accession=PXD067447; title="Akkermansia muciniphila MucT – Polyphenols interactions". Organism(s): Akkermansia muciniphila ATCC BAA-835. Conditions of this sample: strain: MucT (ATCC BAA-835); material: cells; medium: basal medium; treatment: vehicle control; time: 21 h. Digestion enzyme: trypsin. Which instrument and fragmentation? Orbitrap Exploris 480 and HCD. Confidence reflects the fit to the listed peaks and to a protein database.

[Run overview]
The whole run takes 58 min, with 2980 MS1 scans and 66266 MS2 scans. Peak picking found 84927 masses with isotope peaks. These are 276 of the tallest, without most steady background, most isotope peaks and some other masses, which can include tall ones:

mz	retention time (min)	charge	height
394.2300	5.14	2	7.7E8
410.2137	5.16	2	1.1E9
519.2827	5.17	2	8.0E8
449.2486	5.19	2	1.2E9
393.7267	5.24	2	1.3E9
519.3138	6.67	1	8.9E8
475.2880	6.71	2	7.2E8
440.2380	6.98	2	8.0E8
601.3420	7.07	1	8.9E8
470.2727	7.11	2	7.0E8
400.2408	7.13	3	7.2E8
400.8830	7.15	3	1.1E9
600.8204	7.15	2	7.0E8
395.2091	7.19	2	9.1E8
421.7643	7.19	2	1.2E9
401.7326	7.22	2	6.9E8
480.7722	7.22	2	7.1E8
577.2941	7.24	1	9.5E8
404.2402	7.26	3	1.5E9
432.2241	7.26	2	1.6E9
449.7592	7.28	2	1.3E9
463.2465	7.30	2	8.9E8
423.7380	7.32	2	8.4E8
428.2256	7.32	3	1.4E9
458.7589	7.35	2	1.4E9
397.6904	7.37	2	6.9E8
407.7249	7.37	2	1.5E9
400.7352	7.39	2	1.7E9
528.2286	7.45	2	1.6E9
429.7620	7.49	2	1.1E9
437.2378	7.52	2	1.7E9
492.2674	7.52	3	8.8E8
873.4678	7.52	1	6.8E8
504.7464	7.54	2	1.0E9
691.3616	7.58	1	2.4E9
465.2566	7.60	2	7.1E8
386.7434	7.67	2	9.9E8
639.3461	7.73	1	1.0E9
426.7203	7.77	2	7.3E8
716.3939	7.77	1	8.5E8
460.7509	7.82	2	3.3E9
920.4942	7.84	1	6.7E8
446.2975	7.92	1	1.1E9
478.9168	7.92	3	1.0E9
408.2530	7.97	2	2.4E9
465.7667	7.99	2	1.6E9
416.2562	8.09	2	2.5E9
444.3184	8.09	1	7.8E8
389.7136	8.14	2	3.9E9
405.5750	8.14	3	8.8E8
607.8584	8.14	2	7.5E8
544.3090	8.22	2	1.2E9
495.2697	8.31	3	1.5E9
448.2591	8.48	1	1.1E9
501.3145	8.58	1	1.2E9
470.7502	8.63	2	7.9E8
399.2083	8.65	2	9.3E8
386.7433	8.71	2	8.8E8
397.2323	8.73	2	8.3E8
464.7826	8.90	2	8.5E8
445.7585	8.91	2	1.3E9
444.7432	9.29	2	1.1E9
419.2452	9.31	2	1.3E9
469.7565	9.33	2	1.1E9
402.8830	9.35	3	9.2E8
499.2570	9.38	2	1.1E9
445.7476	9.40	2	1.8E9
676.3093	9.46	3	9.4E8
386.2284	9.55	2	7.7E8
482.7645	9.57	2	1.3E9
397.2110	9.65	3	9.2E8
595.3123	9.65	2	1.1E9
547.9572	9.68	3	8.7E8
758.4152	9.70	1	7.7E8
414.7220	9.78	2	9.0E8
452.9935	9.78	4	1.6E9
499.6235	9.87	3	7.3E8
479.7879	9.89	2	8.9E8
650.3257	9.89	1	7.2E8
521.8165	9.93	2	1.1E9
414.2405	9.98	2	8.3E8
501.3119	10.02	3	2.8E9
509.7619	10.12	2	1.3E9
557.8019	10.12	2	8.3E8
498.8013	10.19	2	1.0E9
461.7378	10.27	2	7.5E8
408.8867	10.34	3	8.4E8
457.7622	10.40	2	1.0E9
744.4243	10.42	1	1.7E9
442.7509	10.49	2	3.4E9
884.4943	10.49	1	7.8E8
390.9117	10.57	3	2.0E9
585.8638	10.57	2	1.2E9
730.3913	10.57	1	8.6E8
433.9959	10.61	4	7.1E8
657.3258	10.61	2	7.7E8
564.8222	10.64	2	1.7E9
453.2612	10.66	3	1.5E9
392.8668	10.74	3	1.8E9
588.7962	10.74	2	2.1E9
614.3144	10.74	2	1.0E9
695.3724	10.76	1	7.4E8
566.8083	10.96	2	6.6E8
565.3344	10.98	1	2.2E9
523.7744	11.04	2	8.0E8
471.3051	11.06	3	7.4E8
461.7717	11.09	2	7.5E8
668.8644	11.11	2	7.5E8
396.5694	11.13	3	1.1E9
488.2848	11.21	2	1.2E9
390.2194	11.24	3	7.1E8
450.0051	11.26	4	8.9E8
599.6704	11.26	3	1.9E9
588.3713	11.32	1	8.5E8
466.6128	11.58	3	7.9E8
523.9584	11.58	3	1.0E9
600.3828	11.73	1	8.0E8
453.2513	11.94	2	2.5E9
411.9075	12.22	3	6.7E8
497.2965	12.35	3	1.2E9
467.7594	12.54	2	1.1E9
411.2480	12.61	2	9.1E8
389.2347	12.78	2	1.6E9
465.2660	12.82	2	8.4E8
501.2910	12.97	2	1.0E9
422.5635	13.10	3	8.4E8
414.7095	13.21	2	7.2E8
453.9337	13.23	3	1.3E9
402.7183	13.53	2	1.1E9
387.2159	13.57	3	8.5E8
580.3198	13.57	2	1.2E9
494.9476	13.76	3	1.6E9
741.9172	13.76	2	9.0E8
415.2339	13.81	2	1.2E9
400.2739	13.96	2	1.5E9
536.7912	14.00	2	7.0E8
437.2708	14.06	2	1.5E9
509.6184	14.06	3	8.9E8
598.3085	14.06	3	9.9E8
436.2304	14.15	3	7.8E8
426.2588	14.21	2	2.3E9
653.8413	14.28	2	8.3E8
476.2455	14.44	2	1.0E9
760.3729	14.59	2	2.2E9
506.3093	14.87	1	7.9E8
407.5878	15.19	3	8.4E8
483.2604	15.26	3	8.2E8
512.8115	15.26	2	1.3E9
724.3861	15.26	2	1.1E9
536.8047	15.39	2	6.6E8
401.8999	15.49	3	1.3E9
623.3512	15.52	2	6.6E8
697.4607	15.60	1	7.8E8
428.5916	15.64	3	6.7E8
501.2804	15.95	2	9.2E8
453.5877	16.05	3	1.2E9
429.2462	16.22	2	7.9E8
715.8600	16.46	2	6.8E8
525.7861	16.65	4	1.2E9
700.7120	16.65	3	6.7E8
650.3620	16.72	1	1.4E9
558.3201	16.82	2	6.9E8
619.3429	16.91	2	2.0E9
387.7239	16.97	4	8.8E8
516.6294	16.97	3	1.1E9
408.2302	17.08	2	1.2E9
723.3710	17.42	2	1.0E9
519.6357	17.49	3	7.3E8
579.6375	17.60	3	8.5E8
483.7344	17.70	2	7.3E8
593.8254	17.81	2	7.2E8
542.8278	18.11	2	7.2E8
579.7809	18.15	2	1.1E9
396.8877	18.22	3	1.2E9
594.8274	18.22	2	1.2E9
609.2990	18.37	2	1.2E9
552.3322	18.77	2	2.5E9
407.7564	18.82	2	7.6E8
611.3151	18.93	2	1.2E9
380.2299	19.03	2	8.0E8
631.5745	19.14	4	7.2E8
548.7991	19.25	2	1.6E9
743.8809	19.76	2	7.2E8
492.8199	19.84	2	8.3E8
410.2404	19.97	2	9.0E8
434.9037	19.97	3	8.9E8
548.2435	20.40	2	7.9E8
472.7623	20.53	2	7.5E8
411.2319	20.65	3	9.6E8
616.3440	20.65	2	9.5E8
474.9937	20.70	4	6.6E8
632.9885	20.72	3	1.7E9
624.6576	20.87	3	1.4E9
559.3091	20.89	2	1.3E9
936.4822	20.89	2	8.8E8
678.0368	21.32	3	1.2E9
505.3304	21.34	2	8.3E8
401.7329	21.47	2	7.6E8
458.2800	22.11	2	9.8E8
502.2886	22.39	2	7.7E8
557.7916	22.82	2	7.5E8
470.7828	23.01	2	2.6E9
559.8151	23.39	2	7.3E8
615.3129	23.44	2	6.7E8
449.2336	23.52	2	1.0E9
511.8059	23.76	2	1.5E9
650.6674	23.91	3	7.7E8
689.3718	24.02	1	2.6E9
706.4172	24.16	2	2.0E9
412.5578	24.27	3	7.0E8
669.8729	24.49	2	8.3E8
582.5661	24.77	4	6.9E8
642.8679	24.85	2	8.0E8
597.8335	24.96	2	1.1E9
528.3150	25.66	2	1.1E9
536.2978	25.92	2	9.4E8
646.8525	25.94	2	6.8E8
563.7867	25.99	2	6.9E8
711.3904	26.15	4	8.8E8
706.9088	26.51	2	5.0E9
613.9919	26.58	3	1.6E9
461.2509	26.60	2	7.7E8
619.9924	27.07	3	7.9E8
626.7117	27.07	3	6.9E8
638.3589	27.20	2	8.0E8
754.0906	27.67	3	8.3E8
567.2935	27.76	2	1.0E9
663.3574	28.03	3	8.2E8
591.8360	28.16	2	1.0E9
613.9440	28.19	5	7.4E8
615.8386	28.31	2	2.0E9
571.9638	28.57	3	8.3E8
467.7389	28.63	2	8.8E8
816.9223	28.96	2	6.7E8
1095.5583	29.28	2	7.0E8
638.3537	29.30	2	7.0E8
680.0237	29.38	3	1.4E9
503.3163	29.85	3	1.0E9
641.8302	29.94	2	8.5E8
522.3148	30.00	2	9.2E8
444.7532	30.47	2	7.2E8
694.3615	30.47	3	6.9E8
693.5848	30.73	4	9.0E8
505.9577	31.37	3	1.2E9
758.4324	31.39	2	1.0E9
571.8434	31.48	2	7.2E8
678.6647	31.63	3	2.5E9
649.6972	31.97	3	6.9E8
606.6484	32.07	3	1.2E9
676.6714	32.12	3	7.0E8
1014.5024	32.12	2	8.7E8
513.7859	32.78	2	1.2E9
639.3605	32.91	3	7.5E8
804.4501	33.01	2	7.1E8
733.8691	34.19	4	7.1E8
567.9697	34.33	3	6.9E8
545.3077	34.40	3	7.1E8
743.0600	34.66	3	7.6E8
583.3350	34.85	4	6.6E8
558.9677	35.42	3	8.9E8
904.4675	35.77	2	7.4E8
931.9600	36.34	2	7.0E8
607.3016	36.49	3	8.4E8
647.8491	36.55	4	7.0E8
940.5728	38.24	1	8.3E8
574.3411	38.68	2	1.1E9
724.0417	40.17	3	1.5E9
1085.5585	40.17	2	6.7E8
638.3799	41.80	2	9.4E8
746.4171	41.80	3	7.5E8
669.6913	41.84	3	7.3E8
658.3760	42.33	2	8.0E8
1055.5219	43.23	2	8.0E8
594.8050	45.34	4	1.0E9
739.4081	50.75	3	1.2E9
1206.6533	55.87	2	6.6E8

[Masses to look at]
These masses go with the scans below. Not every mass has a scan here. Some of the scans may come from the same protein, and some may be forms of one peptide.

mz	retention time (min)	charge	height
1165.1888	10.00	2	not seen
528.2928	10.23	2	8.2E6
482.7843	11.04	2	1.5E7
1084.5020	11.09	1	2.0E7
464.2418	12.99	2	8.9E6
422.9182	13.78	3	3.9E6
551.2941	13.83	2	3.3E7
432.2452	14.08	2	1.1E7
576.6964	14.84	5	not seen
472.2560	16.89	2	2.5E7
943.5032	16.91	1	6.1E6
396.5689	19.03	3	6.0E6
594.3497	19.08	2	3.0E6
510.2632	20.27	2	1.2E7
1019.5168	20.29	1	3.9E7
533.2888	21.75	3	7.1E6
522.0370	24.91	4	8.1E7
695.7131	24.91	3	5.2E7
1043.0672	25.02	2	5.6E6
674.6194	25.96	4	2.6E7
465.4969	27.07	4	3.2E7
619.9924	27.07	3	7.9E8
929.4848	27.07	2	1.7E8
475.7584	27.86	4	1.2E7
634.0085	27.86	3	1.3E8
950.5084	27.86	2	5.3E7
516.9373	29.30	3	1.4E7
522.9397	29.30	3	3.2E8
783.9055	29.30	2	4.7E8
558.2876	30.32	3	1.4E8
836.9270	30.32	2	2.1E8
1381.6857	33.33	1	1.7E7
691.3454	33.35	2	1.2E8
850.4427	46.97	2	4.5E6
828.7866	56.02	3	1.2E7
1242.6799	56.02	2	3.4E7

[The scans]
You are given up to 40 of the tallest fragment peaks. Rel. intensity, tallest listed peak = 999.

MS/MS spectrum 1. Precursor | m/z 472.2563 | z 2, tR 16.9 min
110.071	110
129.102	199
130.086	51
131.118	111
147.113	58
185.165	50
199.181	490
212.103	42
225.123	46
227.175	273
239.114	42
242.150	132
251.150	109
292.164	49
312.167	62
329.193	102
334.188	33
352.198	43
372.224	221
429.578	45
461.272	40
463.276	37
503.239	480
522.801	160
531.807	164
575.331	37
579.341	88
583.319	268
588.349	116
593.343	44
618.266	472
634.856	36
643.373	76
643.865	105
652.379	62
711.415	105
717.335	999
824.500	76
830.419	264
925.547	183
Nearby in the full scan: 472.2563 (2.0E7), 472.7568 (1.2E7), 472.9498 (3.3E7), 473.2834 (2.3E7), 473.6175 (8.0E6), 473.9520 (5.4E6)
Annotated peaks:
- 199.181: a(2)
- 212.103: internal GGP
- 227.175: b(2)
- 312.167: y(3)-NH3
- 329.193: y(3)
- 717.335: y(7)
- 830.419: y(8)
Leading candidate: LLMEAGGPR
Match confidence: 0.90
Protein: a variant or close relative of Multifunctional fusion protein (rho, A0AAP8T940)
Looks chimeric with: LQLHTIKPNPGAK [z=3] - y(1) 147.113, b(2) 242.150, y(4) 372.224, y(6) 583.319, b(5) 593.343, y(7) 711.415, y(8) 824.500, y(9) 925.547

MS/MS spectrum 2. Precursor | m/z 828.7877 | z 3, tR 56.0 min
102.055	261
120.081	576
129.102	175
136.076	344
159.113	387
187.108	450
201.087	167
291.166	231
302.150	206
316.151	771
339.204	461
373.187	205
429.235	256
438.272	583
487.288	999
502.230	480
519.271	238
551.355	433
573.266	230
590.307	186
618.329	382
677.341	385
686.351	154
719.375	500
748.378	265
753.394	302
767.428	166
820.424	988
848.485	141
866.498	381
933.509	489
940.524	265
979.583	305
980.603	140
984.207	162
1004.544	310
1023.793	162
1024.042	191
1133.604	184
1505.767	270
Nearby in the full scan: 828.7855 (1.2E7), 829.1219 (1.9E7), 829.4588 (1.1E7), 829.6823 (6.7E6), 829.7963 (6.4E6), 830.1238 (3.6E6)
Annotated peaks:
- 102.055: immonium E
- 120.081: immonium F
- 129.102: y(1)-H2O
- 159.113: a(2)
- 187.108: b(2)
- 201.087: internal AE
- 291.166: y(3)
- 302.150: internal PGF
- 316.151: b(3)
- 339.204: internal PLQ
- 373.187: internal PGFA
- 429.235: b(4)
- 438.272: internal PLQV
- 487.288: y(5)
- 502.230: internal PGFAE
- 551.355: internal PLQVI
- 573.266: internal PGFAEA
- 618.329: y(6)
- 719.375: y(7)
- 753.394: y(15)^2
- 767.428: b(7)
- 820.424: y(8)
- 848.485: b(8)-H2O
- 866.498: b(8)
- 933.509: y(9)
- 979.583: b(9)
- 1004.544: y(10)
- 1505.767: y(15)
Leading candidate: SVELPLQVIPGFAEALTTMPVGSK
Match confidence: 0.99
Protein: Peptidyl-prolyl cis-trans isomerase (Amuc_1282, B2URM2)

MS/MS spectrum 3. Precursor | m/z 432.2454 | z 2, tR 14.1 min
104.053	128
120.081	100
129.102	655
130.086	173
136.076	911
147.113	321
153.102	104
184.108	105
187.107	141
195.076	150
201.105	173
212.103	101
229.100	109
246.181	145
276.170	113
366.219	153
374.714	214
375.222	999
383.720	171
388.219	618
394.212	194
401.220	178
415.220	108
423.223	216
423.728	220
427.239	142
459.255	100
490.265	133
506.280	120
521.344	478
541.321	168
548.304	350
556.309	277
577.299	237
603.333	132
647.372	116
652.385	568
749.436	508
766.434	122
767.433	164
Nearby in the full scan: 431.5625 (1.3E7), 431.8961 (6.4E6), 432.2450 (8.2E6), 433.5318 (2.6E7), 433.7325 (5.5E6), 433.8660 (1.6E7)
Annotated peaks:
- 104.053: immonium M
- 120.081: immonium F
- 129.102: y(1)-H2O
- 130.086: y(1)-NH3
- 147.113: y(1)
- 184.108: a(2)
- 195.076: b(2)-NH3
- 212.103: b(2)
- 246.181: y(2)
- 375.222: y(6)^2
- 423.728: prec-NH3^2
- 506.280: internal MFKV
- 521.344: y(4)
- 603.333: internal PMFKV
- 652.385: y(5)
- 749.436: y(6)
Leading candidate: NPMFKVK
Match confidence: 0.99
Protein: Peptidyl-prolyl cis-trans isomerase (Amuc_1282, B2URM2)

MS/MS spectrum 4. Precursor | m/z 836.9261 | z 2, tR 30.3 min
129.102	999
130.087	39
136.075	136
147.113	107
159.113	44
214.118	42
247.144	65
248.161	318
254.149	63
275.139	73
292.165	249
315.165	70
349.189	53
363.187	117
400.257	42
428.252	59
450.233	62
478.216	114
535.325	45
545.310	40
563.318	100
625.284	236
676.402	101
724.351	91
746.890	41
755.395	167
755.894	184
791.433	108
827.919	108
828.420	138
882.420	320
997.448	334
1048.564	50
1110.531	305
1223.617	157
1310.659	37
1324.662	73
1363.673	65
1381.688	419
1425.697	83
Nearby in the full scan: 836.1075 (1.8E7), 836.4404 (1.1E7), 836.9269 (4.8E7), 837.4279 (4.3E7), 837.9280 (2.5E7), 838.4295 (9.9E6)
Annotated peaks:
- 129.102: y(1)-H2O
- 130.087: y(1)-NH3
- 136.075: immonium Y
- 147.113: y(1)
- 247.144: internal VF
- 248.161: y(2)
- 275.139: b(2)-NH3
- 292.165: b(2)
- 349.189: b(3)
- 363.187: y(3)
- 400.257: internal KGTL
- 450.233: b(4)
- 478.216: y(4)
- 535.325: a(5)
- 545.310: b(5)-H2O
- 563.318: b(5)
- 625.284: y(5)
- 676.402: b(6)
- 724.351: y(6)
- 755.395: y(14)^2
- 755.894: y(14)^2 isotope
- 791.433: b(7)
- 827.919: prec-H2O^2
- 828.420: prec-NH3^2
- 882.420: y(8)
- 997.448: y(9)
- 1048.564: b(10)
- 1110.531: y(10)
- 1223.617: y(11)
- 1310.659: b(12)
- 1324.662: y(12)
- 1363.673: y(13)-H2O
- 1381.688: y(13)
- 1425.697: b(13)
Leading candidate: YKGTLLDGTVFDDTK
Match confidence: 0.99
Protein: Peptidyl-prolyl cis-trans isomerase (Amuc_1282, B2URM2)

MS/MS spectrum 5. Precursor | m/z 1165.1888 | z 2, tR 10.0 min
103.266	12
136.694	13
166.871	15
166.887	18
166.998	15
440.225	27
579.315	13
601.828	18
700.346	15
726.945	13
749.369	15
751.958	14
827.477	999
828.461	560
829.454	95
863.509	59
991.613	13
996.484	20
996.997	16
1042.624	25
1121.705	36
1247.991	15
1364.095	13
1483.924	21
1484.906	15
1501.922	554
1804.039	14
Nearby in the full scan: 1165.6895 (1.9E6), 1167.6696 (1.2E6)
Annotated peaks: none made
Leading candidate: unidentified

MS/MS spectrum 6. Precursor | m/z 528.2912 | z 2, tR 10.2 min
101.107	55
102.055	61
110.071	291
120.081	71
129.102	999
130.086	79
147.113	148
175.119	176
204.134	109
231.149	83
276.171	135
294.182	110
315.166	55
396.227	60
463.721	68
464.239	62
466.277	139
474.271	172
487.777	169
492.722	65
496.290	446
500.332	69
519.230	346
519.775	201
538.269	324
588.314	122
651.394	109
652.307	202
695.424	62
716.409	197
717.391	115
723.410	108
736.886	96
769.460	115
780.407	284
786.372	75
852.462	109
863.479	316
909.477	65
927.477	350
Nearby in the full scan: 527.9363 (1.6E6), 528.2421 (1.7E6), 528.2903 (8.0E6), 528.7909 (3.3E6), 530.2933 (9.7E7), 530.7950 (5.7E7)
Annotated peaks:
- 101.107: a(1)
- 120.081: immonium F
- 129.102: y(1)-H2O
- 130.086: y(1)-NH3
- 147.113: y(1)
- 276.171: b(2)
- 294.182: y(2)
- 464.239: y(7)^2
- 474.271: y(4)-CH4SO
- 496.290: prec-CH4SO^2
- 519.775: prec-NH3^2
- 538.269: y(4)
- 588.314: y(5)-CH4SO
- 652.307: y(5)
- 716.409: y(6)-CH4SO
- 780.407: y(6)
- 863.479: y(7)-CH4SO
- 927.477: y(7)
Leading candidate: KFKNPM[+15.9949]FK
Match confidence: 0.99
Protein: Peptidyl-prolyl cis-trans isomerase (Amuc_1282, B2URM2)

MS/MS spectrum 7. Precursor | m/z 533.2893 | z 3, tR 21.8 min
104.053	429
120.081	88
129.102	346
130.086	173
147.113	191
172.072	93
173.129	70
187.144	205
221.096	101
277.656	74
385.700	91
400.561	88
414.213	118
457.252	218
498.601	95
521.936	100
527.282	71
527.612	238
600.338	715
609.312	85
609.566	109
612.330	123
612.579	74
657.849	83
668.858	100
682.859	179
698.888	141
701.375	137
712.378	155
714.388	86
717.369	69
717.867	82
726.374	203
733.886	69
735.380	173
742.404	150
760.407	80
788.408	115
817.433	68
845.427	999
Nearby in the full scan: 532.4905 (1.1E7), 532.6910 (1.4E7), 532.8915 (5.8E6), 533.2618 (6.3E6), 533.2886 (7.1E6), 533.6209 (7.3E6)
Annotated peaks:
- 120.081: immonium F
- 129.102: y(1)-H2O
- 130.086: y(1)-NH3
- 147.113: y(1)
- 527.282: prec-H2O^3
- 527.612: prec-NH3^3
- 682.859: b(11)^2
- 698.888: y(11)^2
- 717.369: b(12)-H2O^2
- 717.867: b(12)-NH3^2
- 726.374: b(12)^2
- 733.886: y(12)-NH3^2
- 742.404: y(12)^2
Leading candidate: NSFERYNRLLASK
Match confidence: 0.90
Protein: Efflux transporter, RND family, MFP subunit (Amuc_2029, B2UP68)

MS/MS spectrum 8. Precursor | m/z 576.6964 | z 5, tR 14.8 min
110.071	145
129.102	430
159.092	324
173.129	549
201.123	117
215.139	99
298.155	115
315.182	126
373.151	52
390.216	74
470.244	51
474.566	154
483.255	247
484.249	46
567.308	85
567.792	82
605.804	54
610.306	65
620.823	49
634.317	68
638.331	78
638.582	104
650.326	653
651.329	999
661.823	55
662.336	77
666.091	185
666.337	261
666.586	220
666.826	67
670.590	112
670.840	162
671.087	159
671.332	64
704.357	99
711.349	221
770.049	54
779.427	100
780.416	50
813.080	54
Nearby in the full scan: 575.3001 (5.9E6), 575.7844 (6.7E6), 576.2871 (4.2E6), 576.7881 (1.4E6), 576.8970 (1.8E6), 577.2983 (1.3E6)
Annotated peaks: none made
Leading candidate: unassigned

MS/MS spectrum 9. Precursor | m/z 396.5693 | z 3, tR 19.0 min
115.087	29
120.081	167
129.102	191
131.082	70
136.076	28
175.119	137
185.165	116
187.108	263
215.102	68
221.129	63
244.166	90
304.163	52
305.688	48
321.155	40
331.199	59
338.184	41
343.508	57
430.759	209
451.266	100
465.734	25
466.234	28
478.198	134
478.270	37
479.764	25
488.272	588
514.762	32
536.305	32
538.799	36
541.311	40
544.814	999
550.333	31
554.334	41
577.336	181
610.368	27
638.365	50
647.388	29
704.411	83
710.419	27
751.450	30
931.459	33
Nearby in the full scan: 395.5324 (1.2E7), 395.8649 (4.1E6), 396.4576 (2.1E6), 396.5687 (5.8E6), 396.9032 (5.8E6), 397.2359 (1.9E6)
Annotated peaks:
- 136.076: immonium Y
- 175.119: y(1)
- 185.165: a(2)
- 321.155: y(2)-NH3
- 338.184: y(2)
- 430.759: y(7)^2
- 451.266: y(3)
- 479.764: y(8)-NH3^2
- 488.272: y(8)^2
- 536.305: y(9)-NH3^2
- 541.311: b(5)
- 544.814: y(9)^2
- 550.333: y(4)
- 610.368: a(6)
- 638.365: b(6)
- 647.388: y(5)
- 704.411: y(6)
Leading candidate: VLDRGPVLYR
Match confidence: 0.99
Protein: Alginate export domain-containing protein (Amuc_0227, B2UMC1)

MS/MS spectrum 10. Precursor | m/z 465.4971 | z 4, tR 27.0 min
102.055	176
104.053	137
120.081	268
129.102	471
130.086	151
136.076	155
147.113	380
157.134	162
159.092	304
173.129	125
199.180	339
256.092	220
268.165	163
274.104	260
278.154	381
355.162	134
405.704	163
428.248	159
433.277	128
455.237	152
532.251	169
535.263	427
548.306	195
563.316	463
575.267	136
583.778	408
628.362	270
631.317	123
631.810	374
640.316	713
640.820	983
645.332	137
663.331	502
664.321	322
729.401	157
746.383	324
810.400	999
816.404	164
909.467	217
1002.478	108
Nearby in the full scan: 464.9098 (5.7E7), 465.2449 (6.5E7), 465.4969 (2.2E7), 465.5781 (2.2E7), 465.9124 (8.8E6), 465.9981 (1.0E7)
Annotated peaks:
- 120.081: immonium F
- 129.102: y(1)-H2O
- 130.086: y(1)-NH3
- 136.076: immonium Y
- 147.113: y(1)
- 256.092: internal DGT-H2O
- 274.104: internal DGT
- 405.704: y(7)^2
- 433.277: y(4)
- 455.237: y(8)^2
- 548.306: y(5)
- 563.316: b(5)
- 663.331: y(6)
- 746.383: y(14)-H2O^2
- 810.400: y(7)
- 909.467: y(8)
Leading candidate: YKGTLLDGTVFDDTKGK isolated at M+1
Match confidence: 0.90
Protein: Peptidyl-prolyl cis-trans isomerase (Amuc_1282, B2URM2)

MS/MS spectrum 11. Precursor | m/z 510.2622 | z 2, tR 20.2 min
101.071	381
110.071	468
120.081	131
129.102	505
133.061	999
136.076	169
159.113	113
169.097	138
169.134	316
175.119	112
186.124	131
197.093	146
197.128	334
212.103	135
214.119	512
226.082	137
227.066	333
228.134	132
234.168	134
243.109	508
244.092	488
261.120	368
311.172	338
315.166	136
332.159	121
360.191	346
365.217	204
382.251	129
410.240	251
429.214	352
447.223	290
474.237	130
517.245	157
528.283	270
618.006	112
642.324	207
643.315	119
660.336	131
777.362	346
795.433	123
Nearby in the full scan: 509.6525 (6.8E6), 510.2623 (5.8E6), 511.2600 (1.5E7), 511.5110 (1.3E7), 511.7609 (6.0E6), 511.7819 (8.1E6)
Annotated peaks:
- 101.071: immonium Q
- 133.061: y(1)
- 136.076: immonium Y
- 169.134: internal PV-CO
- 186.124: a(2)
- 197.093: b(2)-NH3
- 197.128: internal PV
- 212.103: internal NP
- 214.119: b(2)
- 228.134: internal VQ
- 243.109: y(2)-H2O
- 244.092: y(2)-NH3
- 261.120: y(2)
- 311.172: b(3)
- 315.166: internal SVQ
- 360.191: y(3)
- 410.240: b(4)
- 429.214: y(4)-H2O
- 447.223: y(4)
- 474.237: internal NPVY
- 642.324: b(6)-H2O
- 643.315: b(6)-NH3
- 660.336: b(6)
Leading candidate: VNPVYSVQN
Match confidence: 0.99
Protein: Efflux transporter, RND family, MFP subunit (Amuc_2029, B2UP68)

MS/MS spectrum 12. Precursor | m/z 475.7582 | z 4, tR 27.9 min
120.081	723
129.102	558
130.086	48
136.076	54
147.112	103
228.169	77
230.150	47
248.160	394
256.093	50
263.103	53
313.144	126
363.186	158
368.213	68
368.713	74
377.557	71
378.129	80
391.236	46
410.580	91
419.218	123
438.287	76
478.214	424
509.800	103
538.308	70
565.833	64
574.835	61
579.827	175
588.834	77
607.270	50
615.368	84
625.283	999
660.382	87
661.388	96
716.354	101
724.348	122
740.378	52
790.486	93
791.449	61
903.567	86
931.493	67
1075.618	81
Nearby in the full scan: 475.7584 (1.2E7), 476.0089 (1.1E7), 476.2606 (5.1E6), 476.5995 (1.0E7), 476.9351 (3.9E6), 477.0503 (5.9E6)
Against scan 4, this peptide measures about 227.17 Da heavier. Shared peaks include that scan's y(1), y(2), y(3), y(4), y(5) and y(6). Shifted by that mass: scan 4's b(5) to 790.486 (b(7) here), b(6) to 903.567 (b(8) here).
Annotated peaks:
- 120.081: immonium F
- 129.102: y(1)-H2O
- 130.086: y(1)-NH3
- 136.076: immonium Y
- 147.112: y(1)
- 228.169: b(2)
- 230.150: y(2)-H2O
- 248.160: y(2)
- 263.103: internal FD
- 313.144: y(5)^2
- 363.186: y(3)
- 378.129: internal FDD
- 391.236: b(3)
- 478.214: y(4)
- 509.800: b(9)^2
- 538.308: b(10)^2
- 579.827: b(11)-H2O^2
- 588.834: b(11)^2
- 607.270: y(5)-H2O
- 625.283: y(5)
- 724.348: y(6)
- 790.486: b(7)
- 903.567: b(8)
- 1075.618: b(10)
Leading candidate: VKYKGTLLDGTVFDDTK
Match confidence: 0.99
Protein: Peptidyl-prolyl cis-trans isomerase (Amuc_1282, B2URM2)

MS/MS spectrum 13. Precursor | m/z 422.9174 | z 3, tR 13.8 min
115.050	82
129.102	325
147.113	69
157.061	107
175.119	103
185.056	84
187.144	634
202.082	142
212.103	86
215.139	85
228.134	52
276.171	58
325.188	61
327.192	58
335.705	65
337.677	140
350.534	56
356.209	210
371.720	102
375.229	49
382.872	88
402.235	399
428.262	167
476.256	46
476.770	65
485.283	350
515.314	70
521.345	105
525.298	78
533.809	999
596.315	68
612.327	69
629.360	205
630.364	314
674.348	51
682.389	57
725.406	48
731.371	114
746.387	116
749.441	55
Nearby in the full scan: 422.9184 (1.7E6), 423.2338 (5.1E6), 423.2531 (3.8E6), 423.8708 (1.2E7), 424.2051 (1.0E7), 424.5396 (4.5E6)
Against scan 3, the neutral mass is about 403.25 Da heavier. Shared peaks include scan 3's y(1), y(4), y(6) and y(6)^2.
Annotated peaks:
- 129.102: y(1)-H2O
- 147.113: y(1)
- 276.171: b(2)
- 375.229: y(6)^2
- 521.345: y(4)
- 749.441: y(6)
Leading candidate: KFKNPMFKVK
Match confidence: 0.90
Protein: Peptidyl-prolyl cis-trans isomerase (Amuc_1282, B2URM2)

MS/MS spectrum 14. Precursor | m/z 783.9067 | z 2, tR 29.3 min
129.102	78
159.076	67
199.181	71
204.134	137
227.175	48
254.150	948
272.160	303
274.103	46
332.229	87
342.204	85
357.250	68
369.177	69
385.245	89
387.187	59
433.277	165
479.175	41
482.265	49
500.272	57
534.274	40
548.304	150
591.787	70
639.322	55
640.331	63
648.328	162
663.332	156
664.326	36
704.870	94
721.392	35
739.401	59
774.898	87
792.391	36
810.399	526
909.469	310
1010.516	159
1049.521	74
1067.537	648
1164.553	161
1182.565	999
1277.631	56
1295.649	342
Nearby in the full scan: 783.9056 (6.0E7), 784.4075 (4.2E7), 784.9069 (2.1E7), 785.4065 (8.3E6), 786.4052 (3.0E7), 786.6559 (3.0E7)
Annotated peaks:
- 129.102: y(1)-H2O
- 159.076: b(2)
- 199.181: internal LL-CO
- 204.134: y(2)
- 227.175: internal LL
- 254.150: b(3)-H2O
- 272.160: b(3)
- 274.103: internal DGT
- 332.229: y(3)
- 342.204: internal LLD
- 357.250: a(4)
- 385.245: b(4)
- 387.187: internal LDGT
- 433.277: y(4)
- 479.175: internal FDDT
- 482.265: b(5)-H2O
- 500.272: b(5)
- 534.274: y(10)^2
- 548.304: y(5)
- 591.787: y(11)^2
- 639.322: y(12)-H2O^2
- 640.331: b(7)-H2O
- 648.328: y(12)^2
- 663.332: y(6)
- 704.870: y(13)^2
- 739.401: b(8)-H2O
- 774.898: prec-H2O^2
- 792.391: y(7)-H2O
- 810.399: y(7)
- 909.469: y(8)
- 1010.516: y(9)
- 1049.521: y(10)-H2O
- 1067.537: y(10)
- 1164.553: y(11)-H2O
- 1182.565: y(11)
- 1277.631: y(12)-H2O
- 1295.649: y(12)
Leading candidate: GTLLDGTVFDDTKGK
Match confidence: 0.99
Protein: Peptidyl-prolyl cis-trans isomerase (Amuc_1282, B2URM2)

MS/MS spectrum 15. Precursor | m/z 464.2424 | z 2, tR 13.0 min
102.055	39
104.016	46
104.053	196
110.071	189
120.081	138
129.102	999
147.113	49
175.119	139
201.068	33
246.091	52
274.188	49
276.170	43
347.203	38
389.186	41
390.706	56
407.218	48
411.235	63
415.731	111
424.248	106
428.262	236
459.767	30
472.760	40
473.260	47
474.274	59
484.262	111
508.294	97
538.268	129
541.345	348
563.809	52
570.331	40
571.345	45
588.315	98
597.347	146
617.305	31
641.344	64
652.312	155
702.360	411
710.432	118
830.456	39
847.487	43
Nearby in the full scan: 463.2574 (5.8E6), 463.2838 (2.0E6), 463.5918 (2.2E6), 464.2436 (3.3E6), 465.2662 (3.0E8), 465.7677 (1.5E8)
Against scan 6, this peptide measures about 128.10 Da lighter. Recurring here: scan 6's y(1), y(4) and y(5).
Annotated peaks:
- 104.053: immonium M
- 120.081: immonium F
- 129.102: y(1)-H2O
- 147.113: y(1)
- 276.170: b(2)
- 390.706: y(6)^2
- 474.274: y(4)-CH4SO
- 538.268: y(4)
- 588.315: y(5)-CH4SO
- 652.312: y(5)
Leading candidate: FKNPM[+15.9949]FK
Match confidence: 0.99
Protein: Peptidyl-prolyl cis-trans isomerase (Amuc_1282, B2URM2)
Looks chimeric with: MNEPAHLIHTAR [z=3] - y(1) 175.119, b(2) 246.091, y(3) 347.203, y(4) 484.262, y(5) 597.347, y(6) 710.432, y(7) 847.487

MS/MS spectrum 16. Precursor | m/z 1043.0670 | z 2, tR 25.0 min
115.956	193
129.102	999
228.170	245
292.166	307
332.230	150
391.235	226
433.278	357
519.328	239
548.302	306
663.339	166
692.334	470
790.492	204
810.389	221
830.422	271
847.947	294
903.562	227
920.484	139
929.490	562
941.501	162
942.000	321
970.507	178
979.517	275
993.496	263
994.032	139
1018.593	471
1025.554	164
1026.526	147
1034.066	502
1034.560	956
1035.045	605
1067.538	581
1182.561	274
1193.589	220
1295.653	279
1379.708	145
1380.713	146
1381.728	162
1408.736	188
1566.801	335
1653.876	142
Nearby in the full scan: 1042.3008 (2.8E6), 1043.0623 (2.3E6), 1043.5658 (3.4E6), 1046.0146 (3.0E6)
Against scan 12, this peptide measures about 185.12 Da heavier. Recurring here: scan 12's b(2), b(3), b(7) and b(8). Moved by the same mass: that scan's y(1) to 332.230 (y(3) here), y(2) to 433.278 (y(4) here), y(3) to 548.302 (y(5) here), y(4) to 663.339 (y(6) here), y(5) to 810.389 (y(7) here).
Annotated peaks:
- 129.102: y(1)-H2O
- 228.170: b(2)
- 292.166: internal KY
- 332.230: y(3)
- 391.235: b(3)
- 433.278: y(4)
- 519.328: b(4)
- 548.302: y(5)
- 663.339: y(6)
- 790.492: b(7)
- 810.389: y(7)
- 847.947: y(16)^2
- 903.562: b(8)
- 920.484: y(17)-H2O^2
- 929.490: y(17)^2
- 941.501: b(17)^2
- 942.000: b(17)^2 isotope
- 993.496: y(9)-NH3
- 1018.593: b(9)
- 1034.066: prec-H2O^2
- 1034.560: prec-NH3^2
- 1067.538: y(10)
- 1182.561: y(11)
- 1295.653: y(12)
- 1408.736: y(13)
- 1566.801: y(15)
Leading candidate: VKYKGTLLDGTVFDDTKGK
Match confidence: 0.99
Protein: Peptidyl-prolyl cis-trans isomerase (Amuc_1282, B2URM2)

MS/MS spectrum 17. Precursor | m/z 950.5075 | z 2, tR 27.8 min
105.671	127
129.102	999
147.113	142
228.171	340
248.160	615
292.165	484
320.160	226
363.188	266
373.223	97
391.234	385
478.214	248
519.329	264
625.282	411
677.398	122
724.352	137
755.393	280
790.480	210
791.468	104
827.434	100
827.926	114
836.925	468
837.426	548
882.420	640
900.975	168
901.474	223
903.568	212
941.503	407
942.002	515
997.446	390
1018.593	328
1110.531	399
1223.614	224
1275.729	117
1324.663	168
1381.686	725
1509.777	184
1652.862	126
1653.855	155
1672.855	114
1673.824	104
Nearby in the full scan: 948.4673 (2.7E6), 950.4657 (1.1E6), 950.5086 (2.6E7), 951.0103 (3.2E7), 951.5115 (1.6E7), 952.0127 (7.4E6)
The same neutral mass as scan 12, at another charge and at about the same time. The peaks in common include that scan's b(7), b(8), y(1), y(2), y(3), y(4), y(5) and y(6).
Annotated peaks:
- 129.102: y(1)-H2O
- 147.113: y(1)
- 228.171: b(2)
- 248.160: y(2)
- 292.165: internal KY
- 363.188: y(3)
- 373.223: b(3)-H2O
- 391.234: b(3)
- 478.214: y(4)
- 519.329: b(4)
- 625.282: y(5)
- 677.398: b(6)
- 724.352: y(6)
- 755.393: y(14)^2
- 790.480: b(7)
- 827.926: y(15)-H2O^2
- 836.925: y(15)^2
- 837.426: y(15)^2 isotope
- 882.420: y(8)
- 900.975: y(16)^2
- 901.474: y(16)^2 isotope
- 903.568: b(8)
- 941.503: prec-H2O^2
- 942.002: prec-NH3^2
- 997.446: y(9)
- 1018.593: b(9)
- 1110.531: y(10)
- 1223.614: y(11)
- 1275.729: b(12)
- 1324.663: y(12)
- 1381.686: y(13)
- 1509.777: y(14)
- 1652.862: b(15)
- 1653.855: b(15) isotope
- 1672.855: y(15)
Leading candidate: VKYKGTLLDGTVFDDTK
Match confidence: 0.99
Protein: Peptidyl-prolyl cis-trans isomerase (Amuc_1282, B2URM2)

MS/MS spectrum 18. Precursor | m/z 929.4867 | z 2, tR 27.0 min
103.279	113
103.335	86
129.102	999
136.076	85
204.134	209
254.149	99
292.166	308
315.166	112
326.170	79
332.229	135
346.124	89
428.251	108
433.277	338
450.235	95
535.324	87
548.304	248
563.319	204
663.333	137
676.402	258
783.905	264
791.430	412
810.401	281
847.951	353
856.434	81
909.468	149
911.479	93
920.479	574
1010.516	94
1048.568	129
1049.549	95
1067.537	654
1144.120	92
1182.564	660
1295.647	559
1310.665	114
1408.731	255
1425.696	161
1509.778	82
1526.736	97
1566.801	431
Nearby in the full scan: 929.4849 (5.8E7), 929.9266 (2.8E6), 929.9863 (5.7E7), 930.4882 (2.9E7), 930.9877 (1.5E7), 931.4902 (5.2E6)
Compared with scan 4, the neutral mass is about 185.12 Da heavier. The peaks in common include scan 4's b(2), b(4), b(5), b(6), b(7), b(10), b(12) and b(13). Moved by the same mass: scan 4's y(1) to 332.229 (y(3) here), y(2) to 433.277 (y(4) here), y(3) to 548.304 (y(5) here), y(4) to 663.333 (y(6) here), y(5) to 810.401 (y(7) here).
Annotated peaks:
- 129.102: y(1)-H2O
- 136.076: immonium Y
- 204.134: y(2)
- 292.166: b(2)
- 332.229: y(3)
- 433.277: y(4)
- 450.235: b(4)
- 535.324: a(5)
- 548.304: y(5)
- 563.319: b(5)
- 663.333: y(6)
- 676.402: b(6)
- 783.905: y(15)^2
- 791.430: b(7)
- 810.401: y(7)
- 847.951: y(16)^2
- 856.434: b(16)^2
- 909.468: y(8)
- 920.479: prec-H2O^2
- 1010.516: y(9)
- 1048.568: b(10)
- 1067.537: y(10)
- 1182.564: y(11)
- 1295.647: y(12)
- 1310.665: b(12)
- 1408.731: y(13)
- 1425.696: b(13)
- 1509.778: y(14)
- 1526.736: b(14)
- 1566.801: y(15)
Leading candidate: YKGTLLDGTVFDDTKGK
Match confidence: 0.99
Protein: Peptidyl-prolyl cis-trans isomerase (Amuc_1282, B2URM2)

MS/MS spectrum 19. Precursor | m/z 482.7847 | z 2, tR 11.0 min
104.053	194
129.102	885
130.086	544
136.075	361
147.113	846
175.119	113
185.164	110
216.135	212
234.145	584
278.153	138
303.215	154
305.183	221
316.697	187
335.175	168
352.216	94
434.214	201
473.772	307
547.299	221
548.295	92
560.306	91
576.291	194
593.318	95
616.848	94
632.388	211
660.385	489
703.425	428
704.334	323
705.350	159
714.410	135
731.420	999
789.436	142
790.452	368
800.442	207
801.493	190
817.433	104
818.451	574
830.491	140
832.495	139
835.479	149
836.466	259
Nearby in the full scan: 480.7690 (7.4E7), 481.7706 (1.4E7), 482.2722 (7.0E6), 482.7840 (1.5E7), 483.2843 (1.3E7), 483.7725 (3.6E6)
Annotated peaks:
- 129.102: y(1)-H2O
- 130.086: y(1)-NH3
- 136.075: immonium Y
- 147.113: y(1)
- 216.135: y(2)-H2O
- 234.145: y(2)
- 305.183: y(3)
- 434.214: b(3)
- 473.772: prec-H2O^2
- 547.299: b(4)
- 632.388: a(5)
- 660.385: b(5)
- 703.425: a(6)
- 731.420: b(6)
- 790.452: a(7)
- 800.442: b(7)-H2O
- 801.493: y(7)
- 818.451: b(7)
Leading candidate: YNRLLASK
Match confidence: 0.99
Protein: Efflux transporter, RND family, MFP subunit (Amuc_2029, B2UP68)

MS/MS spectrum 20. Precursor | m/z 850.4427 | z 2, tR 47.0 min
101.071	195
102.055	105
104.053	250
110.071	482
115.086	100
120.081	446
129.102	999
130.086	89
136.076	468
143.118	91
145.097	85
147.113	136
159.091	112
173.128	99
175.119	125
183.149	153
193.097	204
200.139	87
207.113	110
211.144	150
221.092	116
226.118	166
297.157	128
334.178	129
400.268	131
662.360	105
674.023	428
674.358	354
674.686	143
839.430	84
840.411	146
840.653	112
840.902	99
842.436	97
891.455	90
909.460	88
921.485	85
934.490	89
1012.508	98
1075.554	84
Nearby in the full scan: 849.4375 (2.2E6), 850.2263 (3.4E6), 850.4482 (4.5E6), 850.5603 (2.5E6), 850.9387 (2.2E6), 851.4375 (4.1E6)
Annotated peaks: none made
Leading candidate: no confident match

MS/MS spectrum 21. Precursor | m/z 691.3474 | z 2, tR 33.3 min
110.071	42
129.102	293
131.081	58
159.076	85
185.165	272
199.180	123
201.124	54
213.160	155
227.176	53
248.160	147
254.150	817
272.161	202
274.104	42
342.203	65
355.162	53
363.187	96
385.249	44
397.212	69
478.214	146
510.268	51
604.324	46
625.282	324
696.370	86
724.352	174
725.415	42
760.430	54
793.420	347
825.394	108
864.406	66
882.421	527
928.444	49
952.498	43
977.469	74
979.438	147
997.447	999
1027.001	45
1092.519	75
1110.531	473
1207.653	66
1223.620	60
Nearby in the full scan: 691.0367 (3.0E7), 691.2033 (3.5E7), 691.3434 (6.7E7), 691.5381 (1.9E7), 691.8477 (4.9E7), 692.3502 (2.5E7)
Compared with scan 14, this peptide measures about 185.12 Da lighter. Shared peaks include scan 14's b(2), b(3) and b(4). Shifted by that mass: that scan's y(4) to 248.160 (y(2) here), y(5) to 363.187 (y(3) here), y(6) to 478.214 (y(4) here), y(7) to 625.282 (y(5) here), y(8) to 724.352 (y(6) here).
Annotated peaks:
- 129.102: y(1)-H2O
- 131.081: a(2)
- 159.076: b(2)
- 199.180: internal LL-CO
- 201.124: internal TV
- 227.176: internal LL
- 248.160: y(2)
- 254.150: b(3)-H2O
- 272.161: b(3)
- 274.104: internal DGT
- 342.203: internal LLD
- 363.187: y(3)
- 385.249: b(4)
- 478.214: y(4)
- 625.282: y(5)
- 724.352: y(6)
- 825.394: y(7)
- 864.406: y(8)-H2O
- 882.421: y(8)
- 979.438: y(9)-H2O
- 997.447: y(9)
- 1092.519: y(10)-H2O
- 1110.531: y(10)
- 1223.620: y(11)
Leading candidate: GTLLDGTVFDDTK
Match confidence: 0.99
Protein: Peptidyl-prolyl cis-trans isomerase (Amuc_1282, B2URM2)

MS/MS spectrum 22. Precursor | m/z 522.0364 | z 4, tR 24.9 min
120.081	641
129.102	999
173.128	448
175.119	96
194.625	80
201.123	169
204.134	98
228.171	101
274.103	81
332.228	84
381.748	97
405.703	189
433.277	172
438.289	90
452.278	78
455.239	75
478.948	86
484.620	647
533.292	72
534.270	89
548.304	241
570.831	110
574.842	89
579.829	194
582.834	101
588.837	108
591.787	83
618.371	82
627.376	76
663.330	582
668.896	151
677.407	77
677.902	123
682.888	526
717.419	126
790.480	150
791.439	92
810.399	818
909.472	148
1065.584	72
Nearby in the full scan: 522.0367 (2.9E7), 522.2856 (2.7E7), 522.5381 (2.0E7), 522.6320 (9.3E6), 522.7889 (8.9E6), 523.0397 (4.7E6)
The same neutral mass as scan 16, in a different charge state and at about the same time. Shared peaks include that scan's b(2), b(7), y(3), y(4), y(5), y(6) and y(7).
Annotated peaks:
- 120.081: immonium F
- 129.102: y(1)-H2O
- 173.128: internal TV-CO
- 201.123: internal TV
- 204.134: y(2)
- 228.171: b(2)
- 274.103: internal DGT
- 332.228: y(3)
- 405.703: y(7)^2
- 433.277: y(4)
- 455.239: y(8)^2
- 534.270: y(10)^2
- 548.304: y(5)
- 579.829: b(11)-H2O^2
- 588.837: b(11)^2
- 591.787: y(11)^2
- 663.330: y(6)
- 677.407: b(6)
- 790.480: b(7)
- 810.399: y(7)
- 909.472: y(8)
Leading candidate: VKYKGTLLDGTVFDDTKGK
Match confidence: 0.99
Protein: Peptidyl-prolyl cis-trans isomerase (Amuc_1282, B2URM2)

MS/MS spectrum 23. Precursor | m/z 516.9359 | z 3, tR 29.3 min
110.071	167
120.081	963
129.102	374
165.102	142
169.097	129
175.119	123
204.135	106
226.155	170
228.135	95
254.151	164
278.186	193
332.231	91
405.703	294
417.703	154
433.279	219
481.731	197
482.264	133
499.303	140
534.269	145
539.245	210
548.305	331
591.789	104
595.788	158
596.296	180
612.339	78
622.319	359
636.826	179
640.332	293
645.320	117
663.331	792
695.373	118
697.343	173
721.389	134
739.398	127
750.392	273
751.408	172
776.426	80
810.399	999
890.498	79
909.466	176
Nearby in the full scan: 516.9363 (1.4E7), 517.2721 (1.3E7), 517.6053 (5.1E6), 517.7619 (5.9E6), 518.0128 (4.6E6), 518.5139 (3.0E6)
Compared with scan 14, the neutral mass is about 18.01 Da lighter. Recurring here: that scan's y(3), y(4), y(5), y(6), y(7), y(8), y(10)^2 and y(11)^2. Moved by the same mass: that scan's b(3) to 254.151, b(5) to 482.264.
Annotated peaks:
- 120.081: immonium F
- 129.102: y(1)-H2O
- 204.135: y(2)
- 226.155: a(3)
- 254.151: b(3)
- 332.231: y(3)
- 405.703: y(7)^2
- 433.279: y(4)
- 482.264: b(5)
- 534.269: y(10)^2
- 548.305: y(5)
- 591.789: y(11)^2
- 612.339: a(7)
- 622.319: b(7)-H2O
- 640.332: b(7)
- 645.320: y(6)-H2O
- 663.331: y(6)
- 721.389: b(8)-H2O
- 739.398: b(8)
- 810.399: y(7)
- 909.466: y(8)
Leading candidate: GT[-18.0106]LLDGTVFDDTKGK
Match confidence: 0.85
Protein: Peptidyl-prolyl cis-trans isomerase (Amuc_1282, B2URM2)

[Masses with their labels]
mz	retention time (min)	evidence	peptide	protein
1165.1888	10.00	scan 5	unknown	-
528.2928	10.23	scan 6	KFKNPM[+15.9949]FK	Peptidyl-prolyl cis-trans isomerase (B2URM2)
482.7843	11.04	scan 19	YNRLLASK	Efflux transporter, RND family, MFP subunit (B2UP68)
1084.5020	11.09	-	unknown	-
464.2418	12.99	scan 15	FKNPM[+15.9949]FK	Peptidyl-prolyl cis-trans isomerase (B2URM2)
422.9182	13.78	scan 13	KFKNPMFKVK	Peptidyl-prolyl cis-trans isomerase (B2URM2)
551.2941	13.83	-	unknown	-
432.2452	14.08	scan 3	NPMFKVK	Peptidyl-prolyl cis-trans isomerase (B2URM2)
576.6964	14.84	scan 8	unknown	-
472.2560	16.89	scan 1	LLMEAGGPR	a variant or close relative of rho
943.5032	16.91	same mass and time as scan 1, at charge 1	LLMEAGGPR	a variant or close relative of rho
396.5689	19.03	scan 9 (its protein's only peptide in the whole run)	VLDRGPVLYR	Alginate export domain-containing protein (B2UMC1) (rests on one peptide)
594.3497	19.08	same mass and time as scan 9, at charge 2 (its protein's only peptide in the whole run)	VLDRGPVLYR	Alginate export domain-containing protein (B2UMC1) (rests on one peptide)
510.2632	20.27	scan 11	VNPVYSVQN	Efflux transporter, RND family, MFP subunit (B2UP68)
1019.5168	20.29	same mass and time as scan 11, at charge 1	VNPVYSVQN	Efflux transporter, RND family, MFP subunit (B2UP68)
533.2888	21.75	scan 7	NSFERYNRLLASK	Efflux transporter, RND family, MFP subunit (B2UP68)
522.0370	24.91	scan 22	VKYKGTLLDGTVFDDTKGK	Peptidyl-prolyl cis-trans isomerase (B2URM2)
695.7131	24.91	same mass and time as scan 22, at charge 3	VKYKGTLLDGTVFDDTKGK	Peptidyl-prolyl cis-trans isomerase (B2URM2)
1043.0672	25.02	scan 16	VKYKGTLLDGTVFDDTKGK	Peptidyl-prolyl cis-trans isomerase (B2URM2)
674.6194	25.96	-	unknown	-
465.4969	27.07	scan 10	YKGTLLDGTVFDDTKGK isolated at M+1	Peptidyl-prolyl cis-trans isomerase (B2URM2)
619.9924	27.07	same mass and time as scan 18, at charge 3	YKGTLLDGTVFDDTKGK	Peptidyl-prolyl cis-trans isomerase (B2URM2)
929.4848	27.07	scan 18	YKGTLLDGTVFDDTKGK	Peptidyl-prolyl cis-trans isomerase (B2URM2)
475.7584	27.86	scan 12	VKYKGTLLDGTVFDDTK	Peptidyl-prolyl cis-trans isomerase (B2URM2)
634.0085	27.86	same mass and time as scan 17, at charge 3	VKYKGTLLDGTVFDDTK	Peptidyl-prolyl cis-trans isomerase (B2URM2)
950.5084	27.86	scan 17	VKYKGTLLDGTVFDDTK	Peptidyl-prolyl cis-trans isomerase (B2URM2)
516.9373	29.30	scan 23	GT[-18.0106]LLDGTVFDDTKGK	Peptidyl-prolyl cis-trans isomerase (B2URM2)
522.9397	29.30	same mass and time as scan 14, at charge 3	GTLLDGTVFDDTKGK	Peptidyl-prolyl cis-trans isomerase (B2URM2)
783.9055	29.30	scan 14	GTLLDGTVFDDTKGK	Peptidyl-prolyl cis-trans isomerase (B2URM2)
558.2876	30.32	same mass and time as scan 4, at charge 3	YKGTLLDGTVFDDTK	Peptidyl-prolyl cis-trans isomerase (B2URM2)
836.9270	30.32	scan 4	YKGTLLDGTVFDDTK	Peptidyl-prolyl cis-trans isomerase (B2URM2)
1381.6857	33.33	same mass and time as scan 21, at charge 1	GTLLDGTVFDDTK	Peptidyl-prolyl cis-trans isomerase (B2URM2)
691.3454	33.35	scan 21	GTLLDGTVFDDTK	Peptidyl-prolyl cis-trans isomerase (B2URM2)
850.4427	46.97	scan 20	unknown	-
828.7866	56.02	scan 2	SVELPLQVIPGFAEALTTMPVGSK	Peptidyl-prolyl cis-trans isomerase (B2URM2)
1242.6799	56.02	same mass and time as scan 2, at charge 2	SVELPLQVIPGFAEALTTMPVGSK	Peptidyl-prolyl cis-trans isomerase (B2URM2)

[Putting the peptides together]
- Scans 2, 3, 4, 6, 10, 12, 13, 14, 15, 16, 17, 18, 21, 22 and 23: 11 peptides of Peptidyl-prolyl cis-trans isomerase (Amuc_1282, B2URM2). These scans cover residues 162-212 of its 277 residues.
- Scans 7, 11 and 19: 3 peptides of Efflux transporter, RND family, MFP subunit (Amuc_2029, B2UP68). These scans cover residues 128-140 and 370-378 of its 378 residues.